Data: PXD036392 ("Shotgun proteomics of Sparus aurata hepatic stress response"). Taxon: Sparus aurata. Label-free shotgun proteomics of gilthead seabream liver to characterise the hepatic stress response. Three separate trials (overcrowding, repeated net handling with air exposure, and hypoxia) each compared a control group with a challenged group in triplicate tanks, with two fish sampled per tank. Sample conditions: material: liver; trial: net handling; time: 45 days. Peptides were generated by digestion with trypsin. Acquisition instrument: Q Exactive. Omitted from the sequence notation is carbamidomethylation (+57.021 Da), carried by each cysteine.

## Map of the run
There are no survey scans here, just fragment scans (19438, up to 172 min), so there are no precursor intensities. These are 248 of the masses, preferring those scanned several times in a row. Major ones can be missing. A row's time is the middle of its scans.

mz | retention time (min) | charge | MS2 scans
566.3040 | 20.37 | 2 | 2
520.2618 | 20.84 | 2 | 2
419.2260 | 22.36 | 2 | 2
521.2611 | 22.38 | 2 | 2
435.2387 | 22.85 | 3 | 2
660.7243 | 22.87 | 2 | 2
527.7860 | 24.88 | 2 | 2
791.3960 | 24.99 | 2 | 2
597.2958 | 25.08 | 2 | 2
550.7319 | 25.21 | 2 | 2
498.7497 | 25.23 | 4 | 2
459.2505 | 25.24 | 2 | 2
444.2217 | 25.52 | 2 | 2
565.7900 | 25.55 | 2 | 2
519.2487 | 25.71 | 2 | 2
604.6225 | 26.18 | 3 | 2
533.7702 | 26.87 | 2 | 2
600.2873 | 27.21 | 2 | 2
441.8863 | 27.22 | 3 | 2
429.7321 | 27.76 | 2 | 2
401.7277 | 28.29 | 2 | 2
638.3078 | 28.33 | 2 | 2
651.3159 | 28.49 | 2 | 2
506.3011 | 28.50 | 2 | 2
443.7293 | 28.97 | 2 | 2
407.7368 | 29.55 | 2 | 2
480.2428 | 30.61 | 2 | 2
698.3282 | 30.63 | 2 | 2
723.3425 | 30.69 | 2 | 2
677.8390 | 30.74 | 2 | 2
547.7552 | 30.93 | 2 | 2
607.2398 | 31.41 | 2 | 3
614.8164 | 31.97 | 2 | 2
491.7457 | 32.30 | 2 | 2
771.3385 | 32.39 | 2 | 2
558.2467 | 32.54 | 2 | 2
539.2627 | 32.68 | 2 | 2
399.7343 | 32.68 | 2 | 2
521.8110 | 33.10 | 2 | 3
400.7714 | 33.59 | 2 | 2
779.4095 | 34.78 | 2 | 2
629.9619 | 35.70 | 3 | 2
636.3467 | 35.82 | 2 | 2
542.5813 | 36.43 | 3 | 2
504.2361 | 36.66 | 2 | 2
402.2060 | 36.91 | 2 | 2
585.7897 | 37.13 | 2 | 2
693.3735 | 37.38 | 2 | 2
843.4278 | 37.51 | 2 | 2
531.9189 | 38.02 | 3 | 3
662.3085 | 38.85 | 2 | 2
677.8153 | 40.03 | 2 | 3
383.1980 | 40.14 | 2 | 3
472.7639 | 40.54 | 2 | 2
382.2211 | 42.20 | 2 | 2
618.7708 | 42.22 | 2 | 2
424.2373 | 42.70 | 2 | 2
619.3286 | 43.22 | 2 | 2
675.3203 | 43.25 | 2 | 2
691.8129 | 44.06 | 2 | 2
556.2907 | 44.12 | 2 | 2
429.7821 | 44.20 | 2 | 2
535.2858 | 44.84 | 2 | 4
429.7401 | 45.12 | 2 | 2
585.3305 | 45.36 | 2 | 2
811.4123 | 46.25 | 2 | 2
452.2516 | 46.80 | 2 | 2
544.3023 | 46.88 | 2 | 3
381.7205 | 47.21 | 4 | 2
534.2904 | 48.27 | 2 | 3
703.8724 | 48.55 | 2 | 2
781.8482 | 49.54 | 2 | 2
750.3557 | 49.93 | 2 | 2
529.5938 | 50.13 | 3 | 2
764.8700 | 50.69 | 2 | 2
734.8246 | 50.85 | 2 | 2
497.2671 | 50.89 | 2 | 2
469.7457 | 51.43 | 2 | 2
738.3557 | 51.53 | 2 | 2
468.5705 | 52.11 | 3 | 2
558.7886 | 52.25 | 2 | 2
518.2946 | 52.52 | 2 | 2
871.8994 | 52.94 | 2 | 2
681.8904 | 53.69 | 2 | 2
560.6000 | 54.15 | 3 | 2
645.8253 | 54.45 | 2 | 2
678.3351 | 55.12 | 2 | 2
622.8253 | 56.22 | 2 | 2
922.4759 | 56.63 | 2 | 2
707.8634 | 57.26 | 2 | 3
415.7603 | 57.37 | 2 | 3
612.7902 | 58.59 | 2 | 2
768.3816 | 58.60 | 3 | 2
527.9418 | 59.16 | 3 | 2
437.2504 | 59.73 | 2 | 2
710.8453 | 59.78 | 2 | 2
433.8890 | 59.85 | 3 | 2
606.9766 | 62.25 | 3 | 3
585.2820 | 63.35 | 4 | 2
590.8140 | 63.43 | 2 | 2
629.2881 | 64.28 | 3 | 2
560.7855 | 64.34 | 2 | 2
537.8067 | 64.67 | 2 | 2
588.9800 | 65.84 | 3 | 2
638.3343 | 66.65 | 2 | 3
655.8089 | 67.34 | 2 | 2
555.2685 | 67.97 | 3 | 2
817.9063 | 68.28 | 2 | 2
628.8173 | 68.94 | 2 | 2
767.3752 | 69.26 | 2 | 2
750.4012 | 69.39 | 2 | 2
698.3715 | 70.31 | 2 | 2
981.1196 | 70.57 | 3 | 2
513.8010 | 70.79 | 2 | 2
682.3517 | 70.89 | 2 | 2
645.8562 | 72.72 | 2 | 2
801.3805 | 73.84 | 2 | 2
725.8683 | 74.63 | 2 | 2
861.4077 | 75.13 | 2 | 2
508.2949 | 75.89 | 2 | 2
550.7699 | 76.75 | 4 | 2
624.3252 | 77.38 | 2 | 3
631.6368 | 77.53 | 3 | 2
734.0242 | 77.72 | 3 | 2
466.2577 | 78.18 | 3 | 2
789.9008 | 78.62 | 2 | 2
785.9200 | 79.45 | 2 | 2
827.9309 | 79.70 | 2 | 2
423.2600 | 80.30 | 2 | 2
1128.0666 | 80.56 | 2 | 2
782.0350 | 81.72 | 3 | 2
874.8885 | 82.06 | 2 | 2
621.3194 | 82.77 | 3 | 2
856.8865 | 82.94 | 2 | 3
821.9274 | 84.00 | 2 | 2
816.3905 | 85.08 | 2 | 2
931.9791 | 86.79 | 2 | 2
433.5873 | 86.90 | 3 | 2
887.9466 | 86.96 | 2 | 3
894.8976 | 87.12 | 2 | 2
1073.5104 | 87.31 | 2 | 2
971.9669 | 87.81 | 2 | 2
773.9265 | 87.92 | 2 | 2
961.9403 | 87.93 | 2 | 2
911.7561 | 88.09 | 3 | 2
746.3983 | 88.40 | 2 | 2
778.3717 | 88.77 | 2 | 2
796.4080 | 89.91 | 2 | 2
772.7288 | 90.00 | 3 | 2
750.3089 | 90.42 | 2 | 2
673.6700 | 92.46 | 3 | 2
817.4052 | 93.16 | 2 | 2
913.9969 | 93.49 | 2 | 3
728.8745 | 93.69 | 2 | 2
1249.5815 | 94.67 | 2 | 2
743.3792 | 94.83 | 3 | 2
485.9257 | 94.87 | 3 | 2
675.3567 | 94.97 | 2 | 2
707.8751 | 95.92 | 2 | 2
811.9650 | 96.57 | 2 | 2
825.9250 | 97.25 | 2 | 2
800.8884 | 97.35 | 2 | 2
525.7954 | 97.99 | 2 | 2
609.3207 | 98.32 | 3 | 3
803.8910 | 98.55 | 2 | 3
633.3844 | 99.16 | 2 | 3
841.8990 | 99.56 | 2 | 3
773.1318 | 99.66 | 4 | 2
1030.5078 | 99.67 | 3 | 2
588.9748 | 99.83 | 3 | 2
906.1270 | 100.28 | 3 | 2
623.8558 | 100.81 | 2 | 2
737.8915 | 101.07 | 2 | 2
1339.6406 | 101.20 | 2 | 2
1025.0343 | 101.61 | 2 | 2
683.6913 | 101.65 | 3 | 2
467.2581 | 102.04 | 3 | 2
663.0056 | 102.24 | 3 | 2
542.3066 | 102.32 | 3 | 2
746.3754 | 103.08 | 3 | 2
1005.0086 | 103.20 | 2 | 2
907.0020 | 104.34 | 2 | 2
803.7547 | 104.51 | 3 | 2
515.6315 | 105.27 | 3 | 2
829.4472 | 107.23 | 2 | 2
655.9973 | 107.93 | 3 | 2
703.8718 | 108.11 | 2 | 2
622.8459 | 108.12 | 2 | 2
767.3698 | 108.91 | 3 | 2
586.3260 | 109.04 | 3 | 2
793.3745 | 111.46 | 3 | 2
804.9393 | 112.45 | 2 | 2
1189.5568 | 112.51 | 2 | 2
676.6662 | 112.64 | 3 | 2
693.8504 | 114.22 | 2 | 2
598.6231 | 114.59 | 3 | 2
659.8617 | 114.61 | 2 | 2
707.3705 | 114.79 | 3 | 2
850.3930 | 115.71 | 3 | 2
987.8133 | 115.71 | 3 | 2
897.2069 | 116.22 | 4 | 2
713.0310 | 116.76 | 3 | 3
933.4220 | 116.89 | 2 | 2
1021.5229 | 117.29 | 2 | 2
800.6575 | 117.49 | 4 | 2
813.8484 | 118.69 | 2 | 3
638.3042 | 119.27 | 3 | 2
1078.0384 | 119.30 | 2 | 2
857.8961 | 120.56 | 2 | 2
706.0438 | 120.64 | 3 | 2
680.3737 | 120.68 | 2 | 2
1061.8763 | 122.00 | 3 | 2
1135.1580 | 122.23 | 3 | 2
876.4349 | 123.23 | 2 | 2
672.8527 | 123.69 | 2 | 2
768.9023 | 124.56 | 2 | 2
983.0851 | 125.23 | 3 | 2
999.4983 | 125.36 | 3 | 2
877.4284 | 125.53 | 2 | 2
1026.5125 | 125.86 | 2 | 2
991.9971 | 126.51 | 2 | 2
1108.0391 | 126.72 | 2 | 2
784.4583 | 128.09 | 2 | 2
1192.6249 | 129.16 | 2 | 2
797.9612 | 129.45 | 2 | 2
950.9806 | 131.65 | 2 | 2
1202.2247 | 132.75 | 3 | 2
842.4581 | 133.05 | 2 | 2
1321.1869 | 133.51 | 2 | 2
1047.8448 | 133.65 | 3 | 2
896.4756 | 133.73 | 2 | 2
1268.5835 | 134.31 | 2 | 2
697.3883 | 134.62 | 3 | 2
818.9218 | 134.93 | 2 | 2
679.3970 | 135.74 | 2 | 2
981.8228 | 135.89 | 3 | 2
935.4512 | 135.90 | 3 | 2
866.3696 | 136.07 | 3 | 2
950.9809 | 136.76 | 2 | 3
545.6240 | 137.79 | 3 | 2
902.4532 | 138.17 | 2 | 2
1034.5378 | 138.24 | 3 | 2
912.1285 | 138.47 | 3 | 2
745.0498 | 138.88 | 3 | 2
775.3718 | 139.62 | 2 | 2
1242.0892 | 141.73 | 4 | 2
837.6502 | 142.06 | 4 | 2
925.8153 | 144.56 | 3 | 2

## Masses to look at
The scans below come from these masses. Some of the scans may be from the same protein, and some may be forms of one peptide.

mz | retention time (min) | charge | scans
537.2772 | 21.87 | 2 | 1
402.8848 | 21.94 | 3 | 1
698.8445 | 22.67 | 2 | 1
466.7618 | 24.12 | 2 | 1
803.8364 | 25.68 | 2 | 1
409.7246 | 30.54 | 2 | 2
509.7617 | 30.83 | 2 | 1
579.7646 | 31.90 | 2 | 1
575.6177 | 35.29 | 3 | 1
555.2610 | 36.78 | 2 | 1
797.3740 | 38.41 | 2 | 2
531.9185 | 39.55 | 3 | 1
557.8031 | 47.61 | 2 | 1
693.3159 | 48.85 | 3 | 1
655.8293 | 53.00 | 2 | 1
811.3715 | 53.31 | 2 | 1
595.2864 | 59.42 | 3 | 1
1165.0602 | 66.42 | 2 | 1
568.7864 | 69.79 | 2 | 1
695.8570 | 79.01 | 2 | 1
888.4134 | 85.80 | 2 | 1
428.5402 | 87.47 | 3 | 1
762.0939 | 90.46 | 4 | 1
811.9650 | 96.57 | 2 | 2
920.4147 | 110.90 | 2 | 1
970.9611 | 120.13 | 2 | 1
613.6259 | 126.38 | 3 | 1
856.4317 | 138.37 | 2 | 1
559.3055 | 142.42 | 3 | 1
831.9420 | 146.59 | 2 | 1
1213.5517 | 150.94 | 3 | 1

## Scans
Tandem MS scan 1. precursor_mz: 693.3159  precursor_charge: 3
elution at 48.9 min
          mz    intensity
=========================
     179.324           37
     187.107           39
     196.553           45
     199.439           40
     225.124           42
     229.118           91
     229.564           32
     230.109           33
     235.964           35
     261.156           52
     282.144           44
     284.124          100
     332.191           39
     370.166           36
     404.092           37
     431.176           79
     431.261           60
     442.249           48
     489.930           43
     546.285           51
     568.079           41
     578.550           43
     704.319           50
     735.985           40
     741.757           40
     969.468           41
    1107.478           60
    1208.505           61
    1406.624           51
Peptide: DSVEIQPTTGTDCQDVANK
Est. probability: 90%
Source protein: Fibrinogen gamma chain (FGG, A0A671YIN0)
Matched peaks:
- 261.156: y2
- 284.124: b3-18
- 332.191: y3
- 431.176: b4
- 431.261: y4
- 546.285: y5
- 1107.478: y10
- 1208.505: y11
- 1406.624: y13

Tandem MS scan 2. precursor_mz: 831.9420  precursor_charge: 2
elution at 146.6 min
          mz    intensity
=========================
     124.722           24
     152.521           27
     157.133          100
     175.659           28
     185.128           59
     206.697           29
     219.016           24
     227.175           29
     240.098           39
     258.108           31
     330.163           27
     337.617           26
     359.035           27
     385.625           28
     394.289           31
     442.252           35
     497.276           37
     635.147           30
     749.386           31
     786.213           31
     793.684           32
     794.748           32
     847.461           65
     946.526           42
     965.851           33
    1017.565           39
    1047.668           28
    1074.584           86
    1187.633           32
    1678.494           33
Peptide: AIEQFGAVVEDLLMK
Est. probability: 90%
Source protein: Very long-chain specific acyl-CoA dehydrogenase, mitochondrial (ACADVL, A0A671WET0)
Matched peaks:
- 157.133: a2
- 185.128: b2
- 847.461: y7
- 946.526: y8
- 1017.565: y9
- 1074.584: y10

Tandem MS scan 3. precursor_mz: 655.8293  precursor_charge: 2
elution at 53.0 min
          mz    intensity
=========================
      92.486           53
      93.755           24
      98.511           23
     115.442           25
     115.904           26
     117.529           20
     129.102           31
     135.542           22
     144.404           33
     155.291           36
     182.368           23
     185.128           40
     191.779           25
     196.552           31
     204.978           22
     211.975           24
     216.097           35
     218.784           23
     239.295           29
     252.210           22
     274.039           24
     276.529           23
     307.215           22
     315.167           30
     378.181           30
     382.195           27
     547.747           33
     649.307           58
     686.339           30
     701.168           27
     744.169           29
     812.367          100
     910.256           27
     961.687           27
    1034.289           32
Peptide: ALSQVYGTVCGR
Est. probability: 90%
Source protein: Kynurenine--oxoglutarate transaminase 3 (KYAT3, A0A671V3W6)
Matched peaks:
- 185.128: b2
- 649.307: y6
- 812.367: y7

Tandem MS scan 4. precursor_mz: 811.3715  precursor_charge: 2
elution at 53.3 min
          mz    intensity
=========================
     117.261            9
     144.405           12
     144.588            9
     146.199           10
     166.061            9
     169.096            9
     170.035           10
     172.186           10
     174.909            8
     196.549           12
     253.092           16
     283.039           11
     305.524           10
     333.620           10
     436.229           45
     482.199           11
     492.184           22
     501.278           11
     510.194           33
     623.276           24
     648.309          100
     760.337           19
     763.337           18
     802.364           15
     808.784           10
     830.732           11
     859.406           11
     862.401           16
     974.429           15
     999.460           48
Peptide: [Formyl]-HSEQIHVDPDNFR
Est. probability: 90%
Source protein: Ba1 globin, like (HBE1, A0A671UR14)
Matched peaks:
- 166.061: b1
- 253.092: b2
- 436.229: y3
- 482.199: a4
- 492.184: b4-18
- 510.194: b4
- 623.276: b5
- 648.309: y5
- 760.337: b6
- 763.337: y6
- 802.364: precursor-18^2
- 859.406: b7
- 862.401: y7
- 974.429: b8
- 999.460: y8

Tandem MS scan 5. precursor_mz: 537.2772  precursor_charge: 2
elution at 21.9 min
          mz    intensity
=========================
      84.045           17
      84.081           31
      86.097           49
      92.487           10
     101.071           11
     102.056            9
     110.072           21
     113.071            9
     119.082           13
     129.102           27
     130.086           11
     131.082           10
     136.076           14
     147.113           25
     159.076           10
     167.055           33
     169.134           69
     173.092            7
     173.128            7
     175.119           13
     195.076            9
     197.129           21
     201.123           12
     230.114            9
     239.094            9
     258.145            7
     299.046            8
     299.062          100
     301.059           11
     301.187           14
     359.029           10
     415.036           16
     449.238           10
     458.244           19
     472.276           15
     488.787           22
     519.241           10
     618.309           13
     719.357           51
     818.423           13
Peptide: GTPVTVDQEK
Est. probability: 99%
Source protein: Ubiquitin carboxyl-terminal hydrolase CYLD (cyldl, A0A671XIW4)
Matched peaks:
- 84.045: immonium E-18
- 84.081: immonium K-17
- 101.071: immonium Q
- 102.056: immonium E
- 129.102: y1-18
- 130.086: y1-17
- 131.082: a2
- 147.113: y1
- 159.076: b2
- 258.145: y2-18
- 449.238: y8-18^2
- 458.244: y8^2
- 519.241: y4
- 618.309: y5
- 719.357: y6
- 818.423: y7

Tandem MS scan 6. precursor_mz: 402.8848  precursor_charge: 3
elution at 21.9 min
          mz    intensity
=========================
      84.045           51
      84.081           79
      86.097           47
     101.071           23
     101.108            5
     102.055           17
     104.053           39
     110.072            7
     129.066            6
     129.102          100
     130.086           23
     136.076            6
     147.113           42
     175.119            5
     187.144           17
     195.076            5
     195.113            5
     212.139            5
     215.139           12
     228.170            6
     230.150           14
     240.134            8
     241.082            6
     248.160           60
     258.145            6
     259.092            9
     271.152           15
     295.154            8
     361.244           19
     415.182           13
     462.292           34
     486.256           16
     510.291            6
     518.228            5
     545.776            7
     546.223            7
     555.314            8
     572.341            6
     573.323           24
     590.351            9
Peptide: VKEEMQTLTK
Est. probability: 99%
Source protein: Dihydropyrimidinase (DPYS, A0A671VFD2)
Matched peaks:
- 84.045: immonium E-18
- 84.081: immonium K-17
- 86.097: immonium L/I
- 101.071: immonium Q
- 101.108: immonium K
- 102.055: immonium E
- 104.053: immonium M
- 129.102: y1-18
- 130.086: y1-17
- 147.113: y1
- 187.144: int TL-28
- 215.139: int TL
- 228.170: b2
- 230.150: y2-18
- 240.134: int KE-18
- 241.082: int EE-18
- 248.160: y2
- 258.145: int KE
- 259.092: int EE
- 361.244: y3
- 462.292: y4
- 486.256: b4
- 518.228: int KEEM
- 545.776: y9-17^2
- 572.341: y5-18
- 573.323: y5-17
- 590.351: y5

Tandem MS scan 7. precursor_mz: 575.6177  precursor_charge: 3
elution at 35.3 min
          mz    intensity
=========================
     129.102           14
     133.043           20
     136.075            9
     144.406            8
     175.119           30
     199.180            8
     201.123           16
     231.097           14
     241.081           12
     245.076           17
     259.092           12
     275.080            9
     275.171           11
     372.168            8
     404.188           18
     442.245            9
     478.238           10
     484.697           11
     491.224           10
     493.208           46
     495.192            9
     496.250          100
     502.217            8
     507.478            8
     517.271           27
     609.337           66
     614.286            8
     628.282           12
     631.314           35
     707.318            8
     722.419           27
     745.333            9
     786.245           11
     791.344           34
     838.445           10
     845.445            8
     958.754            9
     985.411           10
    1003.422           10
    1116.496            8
Peptide: EEIHHNQDLIGTYR
Est. probability: 90%
Source protein: N-myc downstream regulated 1a (NDRG1, A0A671YEM3)
Matched peaks:
- 136.075: immonium Y
- 175.119: y1
- 231.097: a2
- 241.081: b2-18
- 259.092: b2
- 478.238: y4-18
- 491.224: b4-18
- 493.208: b8-18^2
- 495.192: int HNQD
- 496.250: y4
- 502.217: b8^2
- 609.337: y5
- 628.282: b5-18
- 722.419: y6
- 985.411: b8-18
- 1003.422: b8
- 1116.496: b9

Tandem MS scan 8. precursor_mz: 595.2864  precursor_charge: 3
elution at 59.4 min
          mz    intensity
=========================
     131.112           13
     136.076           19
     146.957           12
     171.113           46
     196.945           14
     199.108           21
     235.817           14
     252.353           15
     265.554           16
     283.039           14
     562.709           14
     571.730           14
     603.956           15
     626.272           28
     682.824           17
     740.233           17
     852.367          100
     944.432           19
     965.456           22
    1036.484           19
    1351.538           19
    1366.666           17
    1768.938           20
Peptide: TPPSLDHALPECYQR
Est. probability: 90%
Source protein: Zinc transporter (SLC30A7, A0A671U071)
Matched peaks:
- 136.076: immonium Y
- 171.113: a2
- 199.108: b2
- 626.272: y4
- 852.367: y6
- 965.456: y7
- 1036.484: y8

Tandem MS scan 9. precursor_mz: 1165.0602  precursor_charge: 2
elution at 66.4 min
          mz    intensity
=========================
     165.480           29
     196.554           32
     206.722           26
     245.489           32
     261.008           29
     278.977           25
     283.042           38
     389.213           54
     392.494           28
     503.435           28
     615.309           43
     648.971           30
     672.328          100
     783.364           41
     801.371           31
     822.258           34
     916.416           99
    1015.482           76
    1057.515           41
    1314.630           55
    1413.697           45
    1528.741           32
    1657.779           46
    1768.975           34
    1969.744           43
Peptide: TDAQYSHLVQSVQAEGPEGGQK
Est. probability: 90%
Source protein: phosphoethanolamine N-methyltransferase (pmt, A0A671VYI3)
Matched peaks:
- 389.213: y4
- 615.309: y6
- 672.328: y7
- 783.364: y8-18
- 801.371: y8
- 916.416: b8
- 1015.482: b9
- 1314.630: y13
- 1413.697: y14
- 1528.741: b14
- 1657.779: b15

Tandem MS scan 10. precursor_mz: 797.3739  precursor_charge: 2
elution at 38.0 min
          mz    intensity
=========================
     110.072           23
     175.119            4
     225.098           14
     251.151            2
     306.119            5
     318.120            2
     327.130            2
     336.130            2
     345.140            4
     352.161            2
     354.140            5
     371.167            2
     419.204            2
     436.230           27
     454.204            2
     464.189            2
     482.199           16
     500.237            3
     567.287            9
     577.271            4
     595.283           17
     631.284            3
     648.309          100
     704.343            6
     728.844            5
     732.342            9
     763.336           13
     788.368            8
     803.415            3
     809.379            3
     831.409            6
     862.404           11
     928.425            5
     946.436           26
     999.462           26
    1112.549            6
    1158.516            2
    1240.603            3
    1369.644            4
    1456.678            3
Compared with scan 4, the neutral mass is about 28.00 Da lighter. Recurring here: scan 4's y3, y5, y6, y7 and y8. Shifted by that mass: that scan's b2 to 225.098, b4 to 482.199, b5 to 595.283, b6 to 732.342, b7 to 831.409.
Peptide: HSEQIHVDPDNFR
Est. probability: 99%
Source protein: Ba1 globin, like (HBE1, A0A671UR14)
Matched peaks:
- 110.072: immonium H
- 175.119: y1
- 225.098: b2
- 251.151: int IH
- 327.130: int PDN
- 336.130: b3-18
- 345.140: int SEQ
- 352.161: int HVD
- 354.140: b3
- 419.204: y3-17
- 436.230: y3
- 454.204: a4
- 464.189: b4-18
- 482.199: b4
- 500.237: y8^2
- 567.287: a5
- 577.271: b5-18
- 595.283: b5
- 631.284: y5-17
- 648.309: y5
- 704.343: a6
- 728.844: y12^2
- 732.342: b6
- 763.336: y6
- 788.368: precursor-18^2
- 803.415: a7
- 831.409: b7
- 862.404: y7
- 928.425: b8-18
- 946.436: b8
- 999.462: y8
- 1112.549: y9
- 1158.516: b10
- 1240.603: y10
- 1369.644: y11
- 1456.678: y12

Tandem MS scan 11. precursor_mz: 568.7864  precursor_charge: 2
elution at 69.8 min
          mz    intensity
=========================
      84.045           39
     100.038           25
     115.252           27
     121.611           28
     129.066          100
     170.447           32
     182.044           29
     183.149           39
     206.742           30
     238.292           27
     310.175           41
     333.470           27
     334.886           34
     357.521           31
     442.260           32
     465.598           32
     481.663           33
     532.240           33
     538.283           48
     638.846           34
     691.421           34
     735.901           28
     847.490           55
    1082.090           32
Peptide: ECPIVLDYK
Est. probability: 90%
Source protein: Phosphoserine aminotransferase (PSAT1, A0A671XPG8)
Matched peaks:
- 84.045: immonium E-18
- 310.175: y2
- 538.283: y4
- 847.490: y7

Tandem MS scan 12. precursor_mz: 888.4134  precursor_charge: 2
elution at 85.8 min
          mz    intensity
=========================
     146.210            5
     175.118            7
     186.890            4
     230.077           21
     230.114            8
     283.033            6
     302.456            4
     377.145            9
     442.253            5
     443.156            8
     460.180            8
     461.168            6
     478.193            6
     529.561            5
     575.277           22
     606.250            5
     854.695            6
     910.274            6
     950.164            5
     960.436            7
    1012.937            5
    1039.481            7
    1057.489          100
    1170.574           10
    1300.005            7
Peptide: DNFTQIPNGVN[Deamidated]GVEDR
Est. probability: 70%
Competing matches: DNFTQIPN[Deamidated]GVNGVEDR [30%]
The peaks do not settle the modification site.
Source protein: Dihydropyrimidinase (DPYS, A0A671VFD2)
Matched peaks under the best match:
- 175.118: y1
- 230.077: b2
- 230.114: int TQ
- 377.145: b3
- 460.180: b4-18
- 461.168: b4-17
- 478.193: b4
- 575.277: y5
- 606.250: b5
- 960.436: y9
- 1039.481: y10-18
- 1057.489: y10
- 1170.574: y11

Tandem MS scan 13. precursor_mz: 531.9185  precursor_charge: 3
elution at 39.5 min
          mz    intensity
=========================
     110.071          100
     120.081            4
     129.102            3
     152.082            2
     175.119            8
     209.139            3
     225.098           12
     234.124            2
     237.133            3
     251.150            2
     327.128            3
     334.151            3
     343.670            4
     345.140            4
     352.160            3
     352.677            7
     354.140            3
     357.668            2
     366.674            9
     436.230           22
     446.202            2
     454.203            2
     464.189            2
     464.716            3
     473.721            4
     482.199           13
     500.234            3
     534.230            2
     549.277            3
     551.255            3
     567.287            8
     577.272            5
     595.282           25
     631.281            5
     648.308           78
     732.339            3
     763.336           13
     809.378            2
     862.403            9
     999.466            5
The same neutral mass as scan 10, in a different charge state, but 2 min later. Shared peaks include that scan's b6, y1, y3, y5, y6, y7, y8 and y8^2.
Peptide: HSEQIHVDPDNFR
Est. probability: 99%
Source protein: Ba1 globin, like (HBE1, A0A671UR14)
Matched peaks:
- 110.071: immonium H
- 120.081: immonium F
- 175.119: y1
- 209.139: int HV-28
- 225.098: b2
- 237.133: int HV
- 251.150: int IH
- 327.128: int PDN
- 345.140: int SEQ
- 352.160: int HVD
- 354.140: b3
- 357.668: b6-18^2
- 366.674: b6^2
- 436.230: y3
- 454.203: a4
- 464.189: b4-18
- 464.716: b8-18^2
- 473.721: b8^2
- 482.199: b4
- 500.234: y8^2
- 534.230: y4-17
- 551.255: y4
- 567.287: a5
- 577.272: b5-18
- 595.282: b5
- 631.281: y5-17
- 648.308: y5
- 732.339: b6
- 763.336: y6
- 862.403: y7
- 999.466: y8

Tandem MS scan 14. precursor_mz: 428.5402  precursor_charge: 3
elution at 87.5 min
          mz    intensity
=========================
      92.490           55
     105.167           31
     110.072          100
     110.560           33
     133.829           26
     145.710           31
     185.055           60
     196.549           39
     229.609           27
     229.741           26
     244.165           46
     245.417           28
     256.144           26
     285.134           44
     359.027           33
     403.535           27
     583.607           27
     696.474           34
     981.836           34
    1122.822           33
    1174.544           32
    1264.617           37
Peptide: VWDGTRCPHR
Est. probability: 60%
Source protein: Protection of telomeres protein 1 (pot1, A0A671VDR3), if the peptide is right
Matched peaks:
- 110.072: immonium H
- 285.134: y4^2

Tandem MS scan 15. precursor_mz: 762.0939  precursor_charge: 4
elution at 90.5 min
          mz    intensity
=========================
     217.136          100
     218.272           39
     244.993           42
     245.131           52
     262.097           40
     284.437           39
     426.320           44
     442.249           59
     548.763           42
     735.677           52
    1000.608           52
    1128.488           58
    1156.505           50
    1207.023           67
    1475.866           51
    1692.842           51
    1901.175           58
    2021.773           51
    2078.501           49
Peptide: MLSMGITGPEGHEMCRPEEVEAEATQR
Est. probability: 60%
Source protein: Dihydropyrimidinase (DPYS, A0A671VFD2), if the peptide is right
Matched peaks:
- 217.136: a2
- 245.131: b2
- 1156.505: y20^2
- 1207.023: y21^2

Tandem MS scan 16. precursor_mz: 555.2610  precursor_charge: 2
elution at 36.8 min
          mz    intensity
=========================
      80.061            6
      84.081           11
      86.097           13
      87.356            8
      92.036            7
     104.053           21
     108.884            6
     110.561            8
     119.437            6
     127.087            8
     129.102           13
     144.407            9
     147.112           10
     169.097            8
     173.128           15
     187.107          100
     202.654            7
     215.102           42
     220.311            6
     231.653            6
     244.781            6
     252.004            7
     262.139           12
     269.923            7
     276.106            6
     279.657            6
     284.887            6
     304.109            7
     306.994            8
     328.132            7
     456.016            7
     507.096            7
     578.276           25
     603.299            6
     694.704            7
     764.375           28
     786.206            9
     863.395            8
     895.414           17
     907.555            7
Peptide: DVMSVSSAADK
Est. probability: 99%
Source protein: Peroxiredoxin-6 (prdx6, A0A671V7L5)
Matched peaks:
- 84.081: immonium K-17
- 104.053: immonium M
- 129.102: y1-18
- 147.112: y1
- 187.107: a2
- 215.102: b2
- 262.139: y2
- 328.132: b3-18
- 578.276: y6
- 764.375: y8
- 895.414: y9

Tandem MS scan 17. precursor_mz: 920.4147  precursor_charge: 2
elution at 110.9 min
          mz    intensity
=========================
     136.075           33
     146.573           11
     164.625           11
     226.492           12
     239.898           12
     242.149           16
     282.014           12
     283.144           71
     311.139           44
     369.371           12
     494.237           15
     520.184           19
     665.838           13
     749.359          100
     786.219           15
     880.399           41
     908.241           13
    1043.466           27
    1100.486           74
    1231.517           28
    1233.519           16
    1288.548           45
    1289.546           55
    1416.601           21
Peptide: YFIQGMGYMPSASMTR
Est. probability: 99%
Source protein: N-myc downstream regulated 1a (NDRG1, A0A671YEM3)
Matched peaks:
- 136.075: immonium Y
- 242.149: int IQ
- 283.144: a2
- 311.139: b2
- 494.237: y4
- 749.359: y7
- 880.399: y8
- 1043.466: y9
- 1100.486: y10
- 1231.517: y11
- 1288.548: y12
- 1289.546: y12 M+1
- 1416.601: y13

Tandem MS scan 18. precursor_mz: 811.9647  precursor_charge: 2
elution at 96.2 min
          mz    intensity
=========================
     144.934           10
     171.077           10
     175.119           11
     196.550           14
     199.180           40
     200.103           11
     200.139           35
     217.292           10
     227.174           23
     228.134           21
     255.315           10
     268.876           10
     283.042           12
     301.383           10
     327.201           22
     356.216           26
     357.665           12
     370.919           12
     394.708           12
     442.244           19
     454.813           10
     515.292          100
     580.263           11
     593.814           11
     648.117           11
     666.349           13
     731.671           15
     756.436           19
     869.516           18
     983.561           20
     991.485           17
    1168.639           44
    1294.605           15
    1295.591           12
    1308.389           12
Peptide: IIEVGQNLQIPSGVR
Est. probability: 99%
Source protein: Dihydropyrimidinase (DPYS, A0A671VFD2)
Matched peaks:
- 175.119: y1
- 199.180: a2
- 200.139: int NL-28
- 227.174: b2
- 228.134: int NL
- 356.216: b3
- 515.292: y5
- 756.436: y7
- 869.516: y8
- 983.561: y9
- 1168.639: y11

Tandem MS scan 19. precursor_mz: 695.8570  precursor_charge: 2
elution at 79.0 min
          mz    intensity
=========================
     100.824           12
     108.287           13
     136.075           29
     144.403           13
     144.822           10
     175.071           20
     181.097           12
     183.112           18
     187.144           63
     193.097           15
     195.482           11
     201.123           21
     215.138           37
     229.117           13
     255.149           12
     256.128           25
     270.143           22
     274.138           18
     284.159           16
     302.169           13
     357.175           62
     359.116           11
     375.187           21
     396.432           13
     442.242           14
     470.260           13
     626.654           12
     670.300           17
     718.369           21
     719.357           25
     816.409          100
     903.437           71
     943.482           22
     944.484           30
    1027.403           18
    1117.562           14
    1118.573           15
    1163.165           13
Peptide: SSVEVGDIRSWR
Est. probability: 90%
Source protein: Gamma-aminobutyric acid type A receptor subunit gamma2 (GABRG2, A0A671X1S9)
Matched peaks:
- 175.071: b2
- 256.128: b3-18
- 274.138: b3
- 943.482: b9
- 1117.562: y9
- 1118.573: y9 M+1

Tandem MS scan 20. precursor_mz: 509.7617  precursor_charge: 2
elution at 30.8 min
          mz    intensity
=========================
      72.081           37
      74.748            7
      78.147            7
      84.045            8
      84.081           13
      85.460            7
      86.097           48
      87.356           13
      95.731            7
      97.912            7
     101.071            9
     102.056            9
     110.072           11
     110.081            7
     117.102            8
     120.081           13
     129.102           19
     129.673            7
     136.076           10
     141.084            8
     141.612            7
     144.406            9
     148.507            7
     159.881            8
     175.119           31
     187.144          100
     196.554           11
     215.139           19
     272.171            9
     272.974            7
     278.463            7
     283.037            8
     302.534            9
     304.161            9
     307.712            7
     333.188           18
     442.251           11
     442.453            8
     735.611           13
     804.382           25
Peptide: TIELNDGTR
Est. probability: 80%
Source protein: Zgc:56622 (zgc:56622, A0A671UQW3), if the peptide is right
Matched peaks:
- 84.045: immonium E-18
- 86.097: immonium L/I
- 102.056: immonium E
- 175.119: y1
- 187.144: a2
- 215.139: b2
- 333.188: y3
- 804.382: y7

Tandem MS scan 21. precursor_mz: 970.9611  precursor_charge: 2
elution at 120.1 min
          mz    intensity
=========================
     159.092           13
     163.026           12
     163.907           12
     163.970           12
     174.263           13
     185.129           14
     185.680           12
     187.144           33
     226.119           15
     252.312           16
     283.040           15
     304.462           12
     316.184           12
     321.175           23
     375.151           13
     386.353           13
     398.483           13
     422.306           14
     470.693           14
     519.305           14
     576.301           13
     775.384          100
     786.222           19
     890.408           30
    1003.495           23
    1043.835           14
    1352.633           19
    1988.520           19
Peptide: TITSADWYLDPDELSSK
Est. probability: 90%
Source protein: Kynurenine--oxoglutarate transaminase 3 (KYAT3, A0A671V3W6)
Matched peaks:
- 159.092: immonium W
- 187.144: a2
- 316.184: b3
- 321.175: y3
- 375.151: int TSAD
- 775.384: y7
- 890.408: y8
- 1003.495: y9
- 1352.633: y11

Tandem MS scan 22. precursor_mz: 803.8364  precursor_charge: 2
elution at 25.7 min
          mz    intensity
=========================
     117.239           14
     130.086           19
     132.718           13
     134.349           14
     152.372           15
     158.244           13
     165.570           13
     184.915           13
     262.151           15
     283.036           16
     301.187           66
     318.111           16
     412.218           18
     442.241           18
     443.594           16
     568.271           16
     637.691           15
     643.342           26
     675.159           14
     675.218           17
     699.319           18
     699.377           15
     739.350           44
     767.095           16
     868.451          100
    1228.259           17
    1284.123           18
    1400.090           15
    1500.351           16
Peptide: MADCGGM[Oxidation]PQVDQPGK
Est. probability: 85%
Source protein: N-myc downstream regulated 1a (NDRG1, A0A671YEM3)
Matched peaks:
- 130.086: y1-17
- 301.187: y3
- 318.111: b3
- 412.218: y4-17
- 568.271: int PQVDQ
- 643.342: y6
- 675.218: b7-64
- 868.451: y8

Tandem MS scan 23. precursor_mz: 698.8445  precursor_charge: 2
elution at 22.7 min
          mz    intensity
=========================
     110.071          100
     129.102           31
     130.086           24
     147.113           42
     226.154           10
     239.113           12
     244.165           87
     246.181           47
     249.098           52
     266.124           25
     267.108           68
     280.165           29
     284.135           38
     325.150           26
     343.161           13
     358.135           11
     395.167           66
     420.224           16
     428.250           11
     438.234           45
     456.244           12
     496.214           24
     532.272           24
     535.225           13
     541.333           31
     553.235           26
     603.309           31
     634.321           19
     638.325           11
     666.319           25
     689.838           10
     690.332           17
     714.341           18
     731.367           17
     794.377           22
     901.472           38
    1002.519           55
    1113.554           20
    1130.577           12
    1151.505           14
Peptide: [Acetyl]-SHQTGIQAGNDVK
Est. probability: 99%
Source protein: Twinfilin-1 (TWF1, A0A671YCK4)
Matched peaks:
- 110.071: immonium H
- 129.102: y1-18
- 130.086: y1-17
- 147.113: y1
- 239.113: a2
- 246.181: y2
- 249.098: b2-18
- 266.124: int HQ
- 267.108: b2
- 325.150: b6-17^2
- 358.135: int AGND
- 395.167: b3
- 496.214: b4
- 532.272: y5
- 535.225: b5-18
- 553.235: b5
- 603.309: y6
- 634.321: y12^2
- 638.325: a6
- 666.319: b6
- 689.838: precursor-18^2
- 690.332: precursor-17^2
- 714.341: y7-17
- 731.367: y7
- 794.377: b7
- 901.472: y9
- 1002.519: y10
- 1113.554: y11-17
- 1130.577: y11
- 1151.505: b11

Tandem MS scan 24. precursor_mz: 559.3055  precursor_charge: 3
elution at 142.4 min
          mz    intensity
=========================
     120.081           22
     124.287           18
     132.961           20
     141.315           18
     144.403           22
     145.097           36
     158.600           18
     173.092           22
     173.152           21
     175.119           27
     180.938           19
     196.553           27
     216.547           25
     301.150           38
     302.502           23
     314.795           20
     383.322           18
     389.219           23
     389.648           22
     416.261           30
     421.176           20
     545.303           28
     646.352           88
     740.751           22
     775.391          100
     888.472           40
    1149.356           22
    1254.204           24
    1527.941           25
Peptide: TAQFIQVIETELQR
Est. probability: 99%
Source protein: phosphoethanolamine N-methyltransferase (pmt, A0A671VYI3)
Matched peaks:
- 120.081: immonium F
- 145.097: a2
- 173.092: b2
- 175.119: y1
- 301.150: b3
- 389.219: int QFI
- 416.261: y3
- 545.303: y4
- 646.352: y5
- 775.391: y6
- 888.472: y7

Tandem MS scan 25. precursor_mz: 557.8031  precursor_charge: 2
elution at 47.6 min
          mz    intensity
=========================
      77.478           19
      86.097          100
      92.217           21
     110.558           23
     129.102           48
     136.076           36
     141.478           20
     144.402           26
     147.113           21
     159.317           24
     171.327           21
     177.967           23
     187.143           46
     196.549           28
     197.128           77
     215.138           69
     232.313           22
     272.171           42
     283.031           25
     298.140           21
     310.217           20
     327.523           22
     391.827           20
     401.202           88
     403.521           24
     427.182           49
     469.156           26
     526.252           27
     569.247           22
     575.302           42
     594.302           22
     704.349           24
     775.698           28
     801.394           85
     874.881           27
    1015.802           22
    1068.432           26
Peptide: LTVPEAEVEK
Est. probability: 99%
Source protein: Bifunctional glutamate/proline--tRNA ligase (EPRS1, A0A671YUF6)
Matched peaks:
- 86.097: immonium L/I
- 129.102: y1-18
- 147.113: y1
- 187.143: a2
- 197.128: b2-18
- 215.138: b2
- 298.140: int PEA
- 401.202: y7^2
- 427.182: int PEAE
- 526.252: int PEAEV
- 575.302: y5
- 704.349: y6
- 801.394: y7

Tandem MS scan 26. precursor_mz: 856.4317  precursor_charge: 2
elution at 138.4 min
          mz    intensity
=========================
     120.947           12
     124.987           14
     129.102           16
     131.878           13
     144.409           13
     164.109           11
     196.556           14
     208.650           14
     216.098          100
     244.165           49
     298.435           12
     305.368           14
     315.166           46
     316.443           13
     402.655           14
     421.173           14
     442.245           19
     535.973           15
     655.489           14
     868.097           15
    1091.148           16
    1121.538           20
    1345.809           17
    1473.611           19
Peptide: TNVLYELAQYASDPK
Est. probability: 90%
Source protein: NADPH--cytochrome P450 reductase (POR, A0A671WZZ0)
Matched peaks:
- 129.102: y1-18
- 216.098: b2
- 244.165: y2
- 315.166: b3
- 1121.538: y10

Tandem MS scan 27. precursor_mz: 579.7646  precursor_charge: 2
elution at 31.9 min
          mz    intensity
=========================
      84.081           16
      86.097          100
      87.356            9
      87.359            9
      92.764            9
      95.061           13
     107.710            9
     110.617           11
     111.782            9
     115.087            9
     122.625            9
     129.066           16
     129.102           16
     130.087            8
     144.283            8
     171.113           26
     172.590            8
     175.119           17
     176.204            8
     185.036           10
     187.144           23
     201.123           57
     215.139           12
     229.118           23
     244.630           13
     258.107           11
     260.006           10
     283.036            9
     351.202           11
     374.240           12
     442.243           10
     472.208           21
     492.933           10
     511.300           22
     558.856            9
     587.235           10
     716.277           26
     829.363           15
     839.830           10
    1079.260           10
Peptide: DLTLEDCHR
Est. probability: 99%
Source protein: Tryptophan--tRNA ligase, cytoplasmic (WARS1, A0A671TUY3)
Matched peaks:
- 86.097: immonium L/I
- 175.119: y1
- 187.144: int LT-28
- 201.123: a2
- 215.139: int LT
- 229.118: b2
- 472.208: y3
- 587.235: y4
- 716.277: y5
- 829.363: y6

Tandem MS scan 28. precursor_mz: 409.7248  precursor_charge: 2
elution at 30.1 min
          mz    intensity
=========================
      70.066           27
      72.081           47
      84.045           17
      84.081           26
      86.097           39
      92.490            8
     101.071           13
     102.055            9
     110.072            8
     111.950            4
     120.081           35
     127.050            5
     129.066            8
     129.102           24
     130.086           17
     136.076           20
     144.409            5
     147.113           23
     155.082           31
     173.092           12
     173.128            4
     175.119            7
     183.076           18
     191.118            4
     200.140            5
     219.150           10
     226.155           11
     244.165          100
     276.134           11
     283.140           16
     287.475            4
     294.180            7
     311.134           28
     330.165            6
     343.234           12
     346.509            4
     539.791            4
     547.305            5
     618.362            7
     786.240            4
Peptide: unknown

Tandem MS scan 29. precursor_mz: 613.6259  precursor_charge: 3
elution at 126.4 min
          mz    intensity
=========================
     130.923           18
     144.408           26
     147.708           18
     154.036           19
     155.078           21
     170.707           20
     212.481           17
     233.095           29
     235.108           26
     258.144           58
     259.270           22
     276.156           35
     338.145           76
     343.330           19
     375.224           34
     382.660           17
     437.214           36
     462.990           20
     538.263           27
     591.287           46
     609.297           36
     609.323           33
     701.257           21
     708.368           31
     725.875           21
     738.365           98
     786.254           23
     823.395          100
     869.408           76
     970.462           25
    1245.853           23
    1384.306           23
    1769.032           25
Peptide: AEHVTAVDFMESFVEK
Est. probability: 99%
Source protein: phosphoethanolamine N-methyltransferase (pmt, A0A671VYI3)
Matched peaks:
- 235.108: int SF
- 258.144: y2-18
- 276.156: y2
- 338.145: b3
- 375.224: y3
- 437.214: b4
- 538.263: b5
- 591.287: b6-18
- 609.297: b6
- 609.323: y5
- 708.368: b7
- 738.365: y6
- 823.395: b8
- 869.408: y7
- 970.462: b9

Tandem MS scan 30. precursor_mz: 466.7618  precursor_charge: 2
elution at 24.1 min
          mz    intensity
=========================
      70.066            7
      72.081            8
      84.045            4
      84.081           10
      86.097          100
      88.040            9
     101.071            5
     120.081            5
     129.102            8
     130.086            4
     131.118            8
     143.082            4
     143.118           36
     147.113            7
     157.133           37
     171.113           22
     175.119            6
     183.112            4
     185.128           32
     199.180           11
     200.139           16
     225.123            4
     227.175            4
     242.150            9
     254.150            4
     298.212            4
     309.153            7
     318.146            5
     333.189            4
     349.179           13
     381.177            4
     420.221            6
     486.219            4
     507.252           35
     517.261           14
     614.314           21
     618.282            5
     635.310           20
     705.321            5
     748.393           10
Peptide: ALLQSSASR
Est. probability: 95%
Source protein: Proliferation-associated 2G4, b (pa2g4b, A0A671VN43)
Matched peaks:
- 84.045: immonium Q-17
- 86.097: immonium L/I
- 101.071: immonium Q
- 157.133: a2
- 175.119: y1
- 185.128: b2
- 199.180: int LL-28
- 227.175: int LL
- 242.150: int LQ
- 298.212: b3
- 309.153: y6-18^2
- 333.189: y3
- 420.221: y4
- 507.252: y5
- 618.282: y6-17
- 635.310: y6
- 748.393: y7

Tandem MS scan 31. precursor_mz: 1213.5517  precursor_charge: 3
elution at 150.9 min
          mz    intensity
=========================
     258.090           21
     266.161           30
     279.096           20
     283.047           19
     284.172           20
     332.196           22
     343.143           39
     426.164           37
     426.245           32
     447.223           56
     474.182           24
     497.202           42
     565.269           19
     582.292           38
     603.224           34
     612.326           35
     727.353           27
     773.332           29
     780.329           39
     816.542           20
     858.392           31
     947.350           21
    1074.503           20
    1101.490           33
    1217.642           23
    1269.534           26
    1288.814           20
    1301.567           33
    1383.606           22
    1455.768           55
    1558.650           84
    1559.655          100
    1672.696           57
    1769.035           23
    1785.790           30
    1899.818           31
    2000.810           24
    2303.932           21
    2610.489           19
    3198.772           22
Peptide: FALDYPNMMEGLMLLNINPCAEGWMDWAAHK
Est. probability: 90%
Source protein: N-myc downstream regulated 1a (NDRG1, A0A671YEM3)
Matched peaks:
- 266.161: y2-18
- 284.172: y2
- 332.196: b3
- 343.143: int PNM
- 426.245: y4
- 447.223: b4
- 474.182: int PNMM
- 603.224: int PNMME
- 612.326: y5
- 727.353: y6
- 858.392: y7
- 1101.490: y9
- 1269.534: b11
- 1301.567: y11
- 1558.650: y13
- 1559.655: y13 M+1
- 1672.696: y14
- 1785.790: y15
- 1899.818: y16

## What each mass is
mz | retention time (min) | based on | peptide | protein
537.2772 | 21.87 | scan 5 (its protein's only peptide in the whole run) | GTPVTVDQEK | cyldl (rests on one peptide)
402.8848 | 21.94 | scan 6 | VKEEMQTLTK | DPYS
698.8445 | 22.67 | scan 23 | [Acetyl]-SHQTGIQAGNDVK | TWF1
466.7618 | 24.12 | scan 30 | ALLQSSASR | pa2g4b
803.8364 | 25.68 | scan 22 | MADCGGM[Oxidation]PQVDQPGK | NDRG1
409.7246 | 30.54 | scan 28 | unlabelled | -
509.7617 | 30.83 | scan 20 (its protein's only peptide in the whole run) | TIELNDGTR (uncertain) | Zgc:56622 (A0A671UQW3), if the peptide is right (rests on one peptide)
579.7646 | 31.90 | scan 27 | DLTLEDCHR | WARS1
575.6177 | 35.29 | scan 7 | EEIHHNQDLIGTYR | NDRG1
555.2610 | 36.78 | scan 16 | DVMSVSSAADK | prdx6
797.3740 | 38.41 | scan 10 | HSEQIHVDPDNFR | HBE1
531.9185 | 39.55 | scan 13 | HSEQIHVDPDNFR | HBE1
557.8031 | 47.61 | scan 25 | LTVPEAEVEK | EPRS1
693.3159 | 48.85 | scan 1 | DSVEIQPTTGTDCQDVANK | FGG
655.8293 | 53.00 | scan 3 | ALSQVYGTVCGR | KYAT3
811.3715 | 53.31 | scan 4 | [Formyl]-HSEQIHVDPDNFR | HBE1
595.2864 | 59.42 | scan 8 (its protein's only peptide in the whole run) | TPPSLDHALPECYQR | SLC30A7 (rests on one peptide)
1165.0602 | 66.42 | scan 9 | TDAQYSHLVQSVQAEGPEGGQK | pmt
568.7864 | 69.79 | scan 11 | ECPIVLDYK | PSAT1
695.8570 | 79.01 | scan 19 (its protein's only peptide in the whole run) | SSVEVGDIRSWR | GABRG2 (rests on one peptide)
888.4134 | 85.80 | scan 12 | DNFTQIPNGVN[Deamidated]GVEDR (site uncertain) | DPYS
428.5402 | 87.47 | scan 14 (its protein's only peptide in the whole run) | VWDGTRCPHR (uncertain) | pot1, if the peptide is right (rests on one peptide)
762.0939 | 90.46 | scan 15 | MLSMGITGPEGHEMCRPEEVEAEATQR (uncertain) | DPYS, if the peptide is right
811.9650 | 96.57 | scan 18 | IIEVGQNLQIPSGVR | DPYS
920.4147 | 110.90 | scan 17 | YFIQGMGYMPSASMTR | NDRG1
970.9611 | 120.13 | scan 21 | TITSADWYLDPDELSSK | KYAT3
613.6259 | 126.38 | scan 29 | AEHVTAVDFMESFVEK | pmt
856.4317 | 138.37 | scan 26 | TNVLYELAQYASDPK | POR
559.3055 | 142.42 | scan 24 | TAQFIQVIETELQR | pmt
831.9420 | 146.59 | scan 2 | AIEQFGAVVEDLLMK | ACADVL
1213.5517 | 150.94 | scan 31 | FALDYPNMMEGLMLLNINPCAEGWMDWAAHK | NDRG1

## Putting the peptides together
- Scans 3 and 21: 2 peptides of Kynurenine--oxoglutarate transaminase 3 (KYAT3, A0A671V3W6). These scans cover residues 108-119 and 185-201 of its 452 residues.
- Scans 6, 12 and 18: 3 peptides of Dihydropyrimidinase (DPYS, A0A671VFD2). These scans cover residues 32-46, 138-147 and 336-351 of its 504 residues. Scan 15 may belong here too.
- Scans 7, 17, 22 and 31: 4 peptides of N-myc downstream regulated 1a (NDRG1, A0A671YEM3). These scans cover residues 146-176, 196-209, 283-297 and 304-319 of its 397 residues.
- Scans 9, 24 and 29: 3 peptides of phosphoethanolamine N-methyltransferase (pmt, A0A671VYI3). These scans cover residues 71-86, 172-193 and 433-446 of its 492 residues.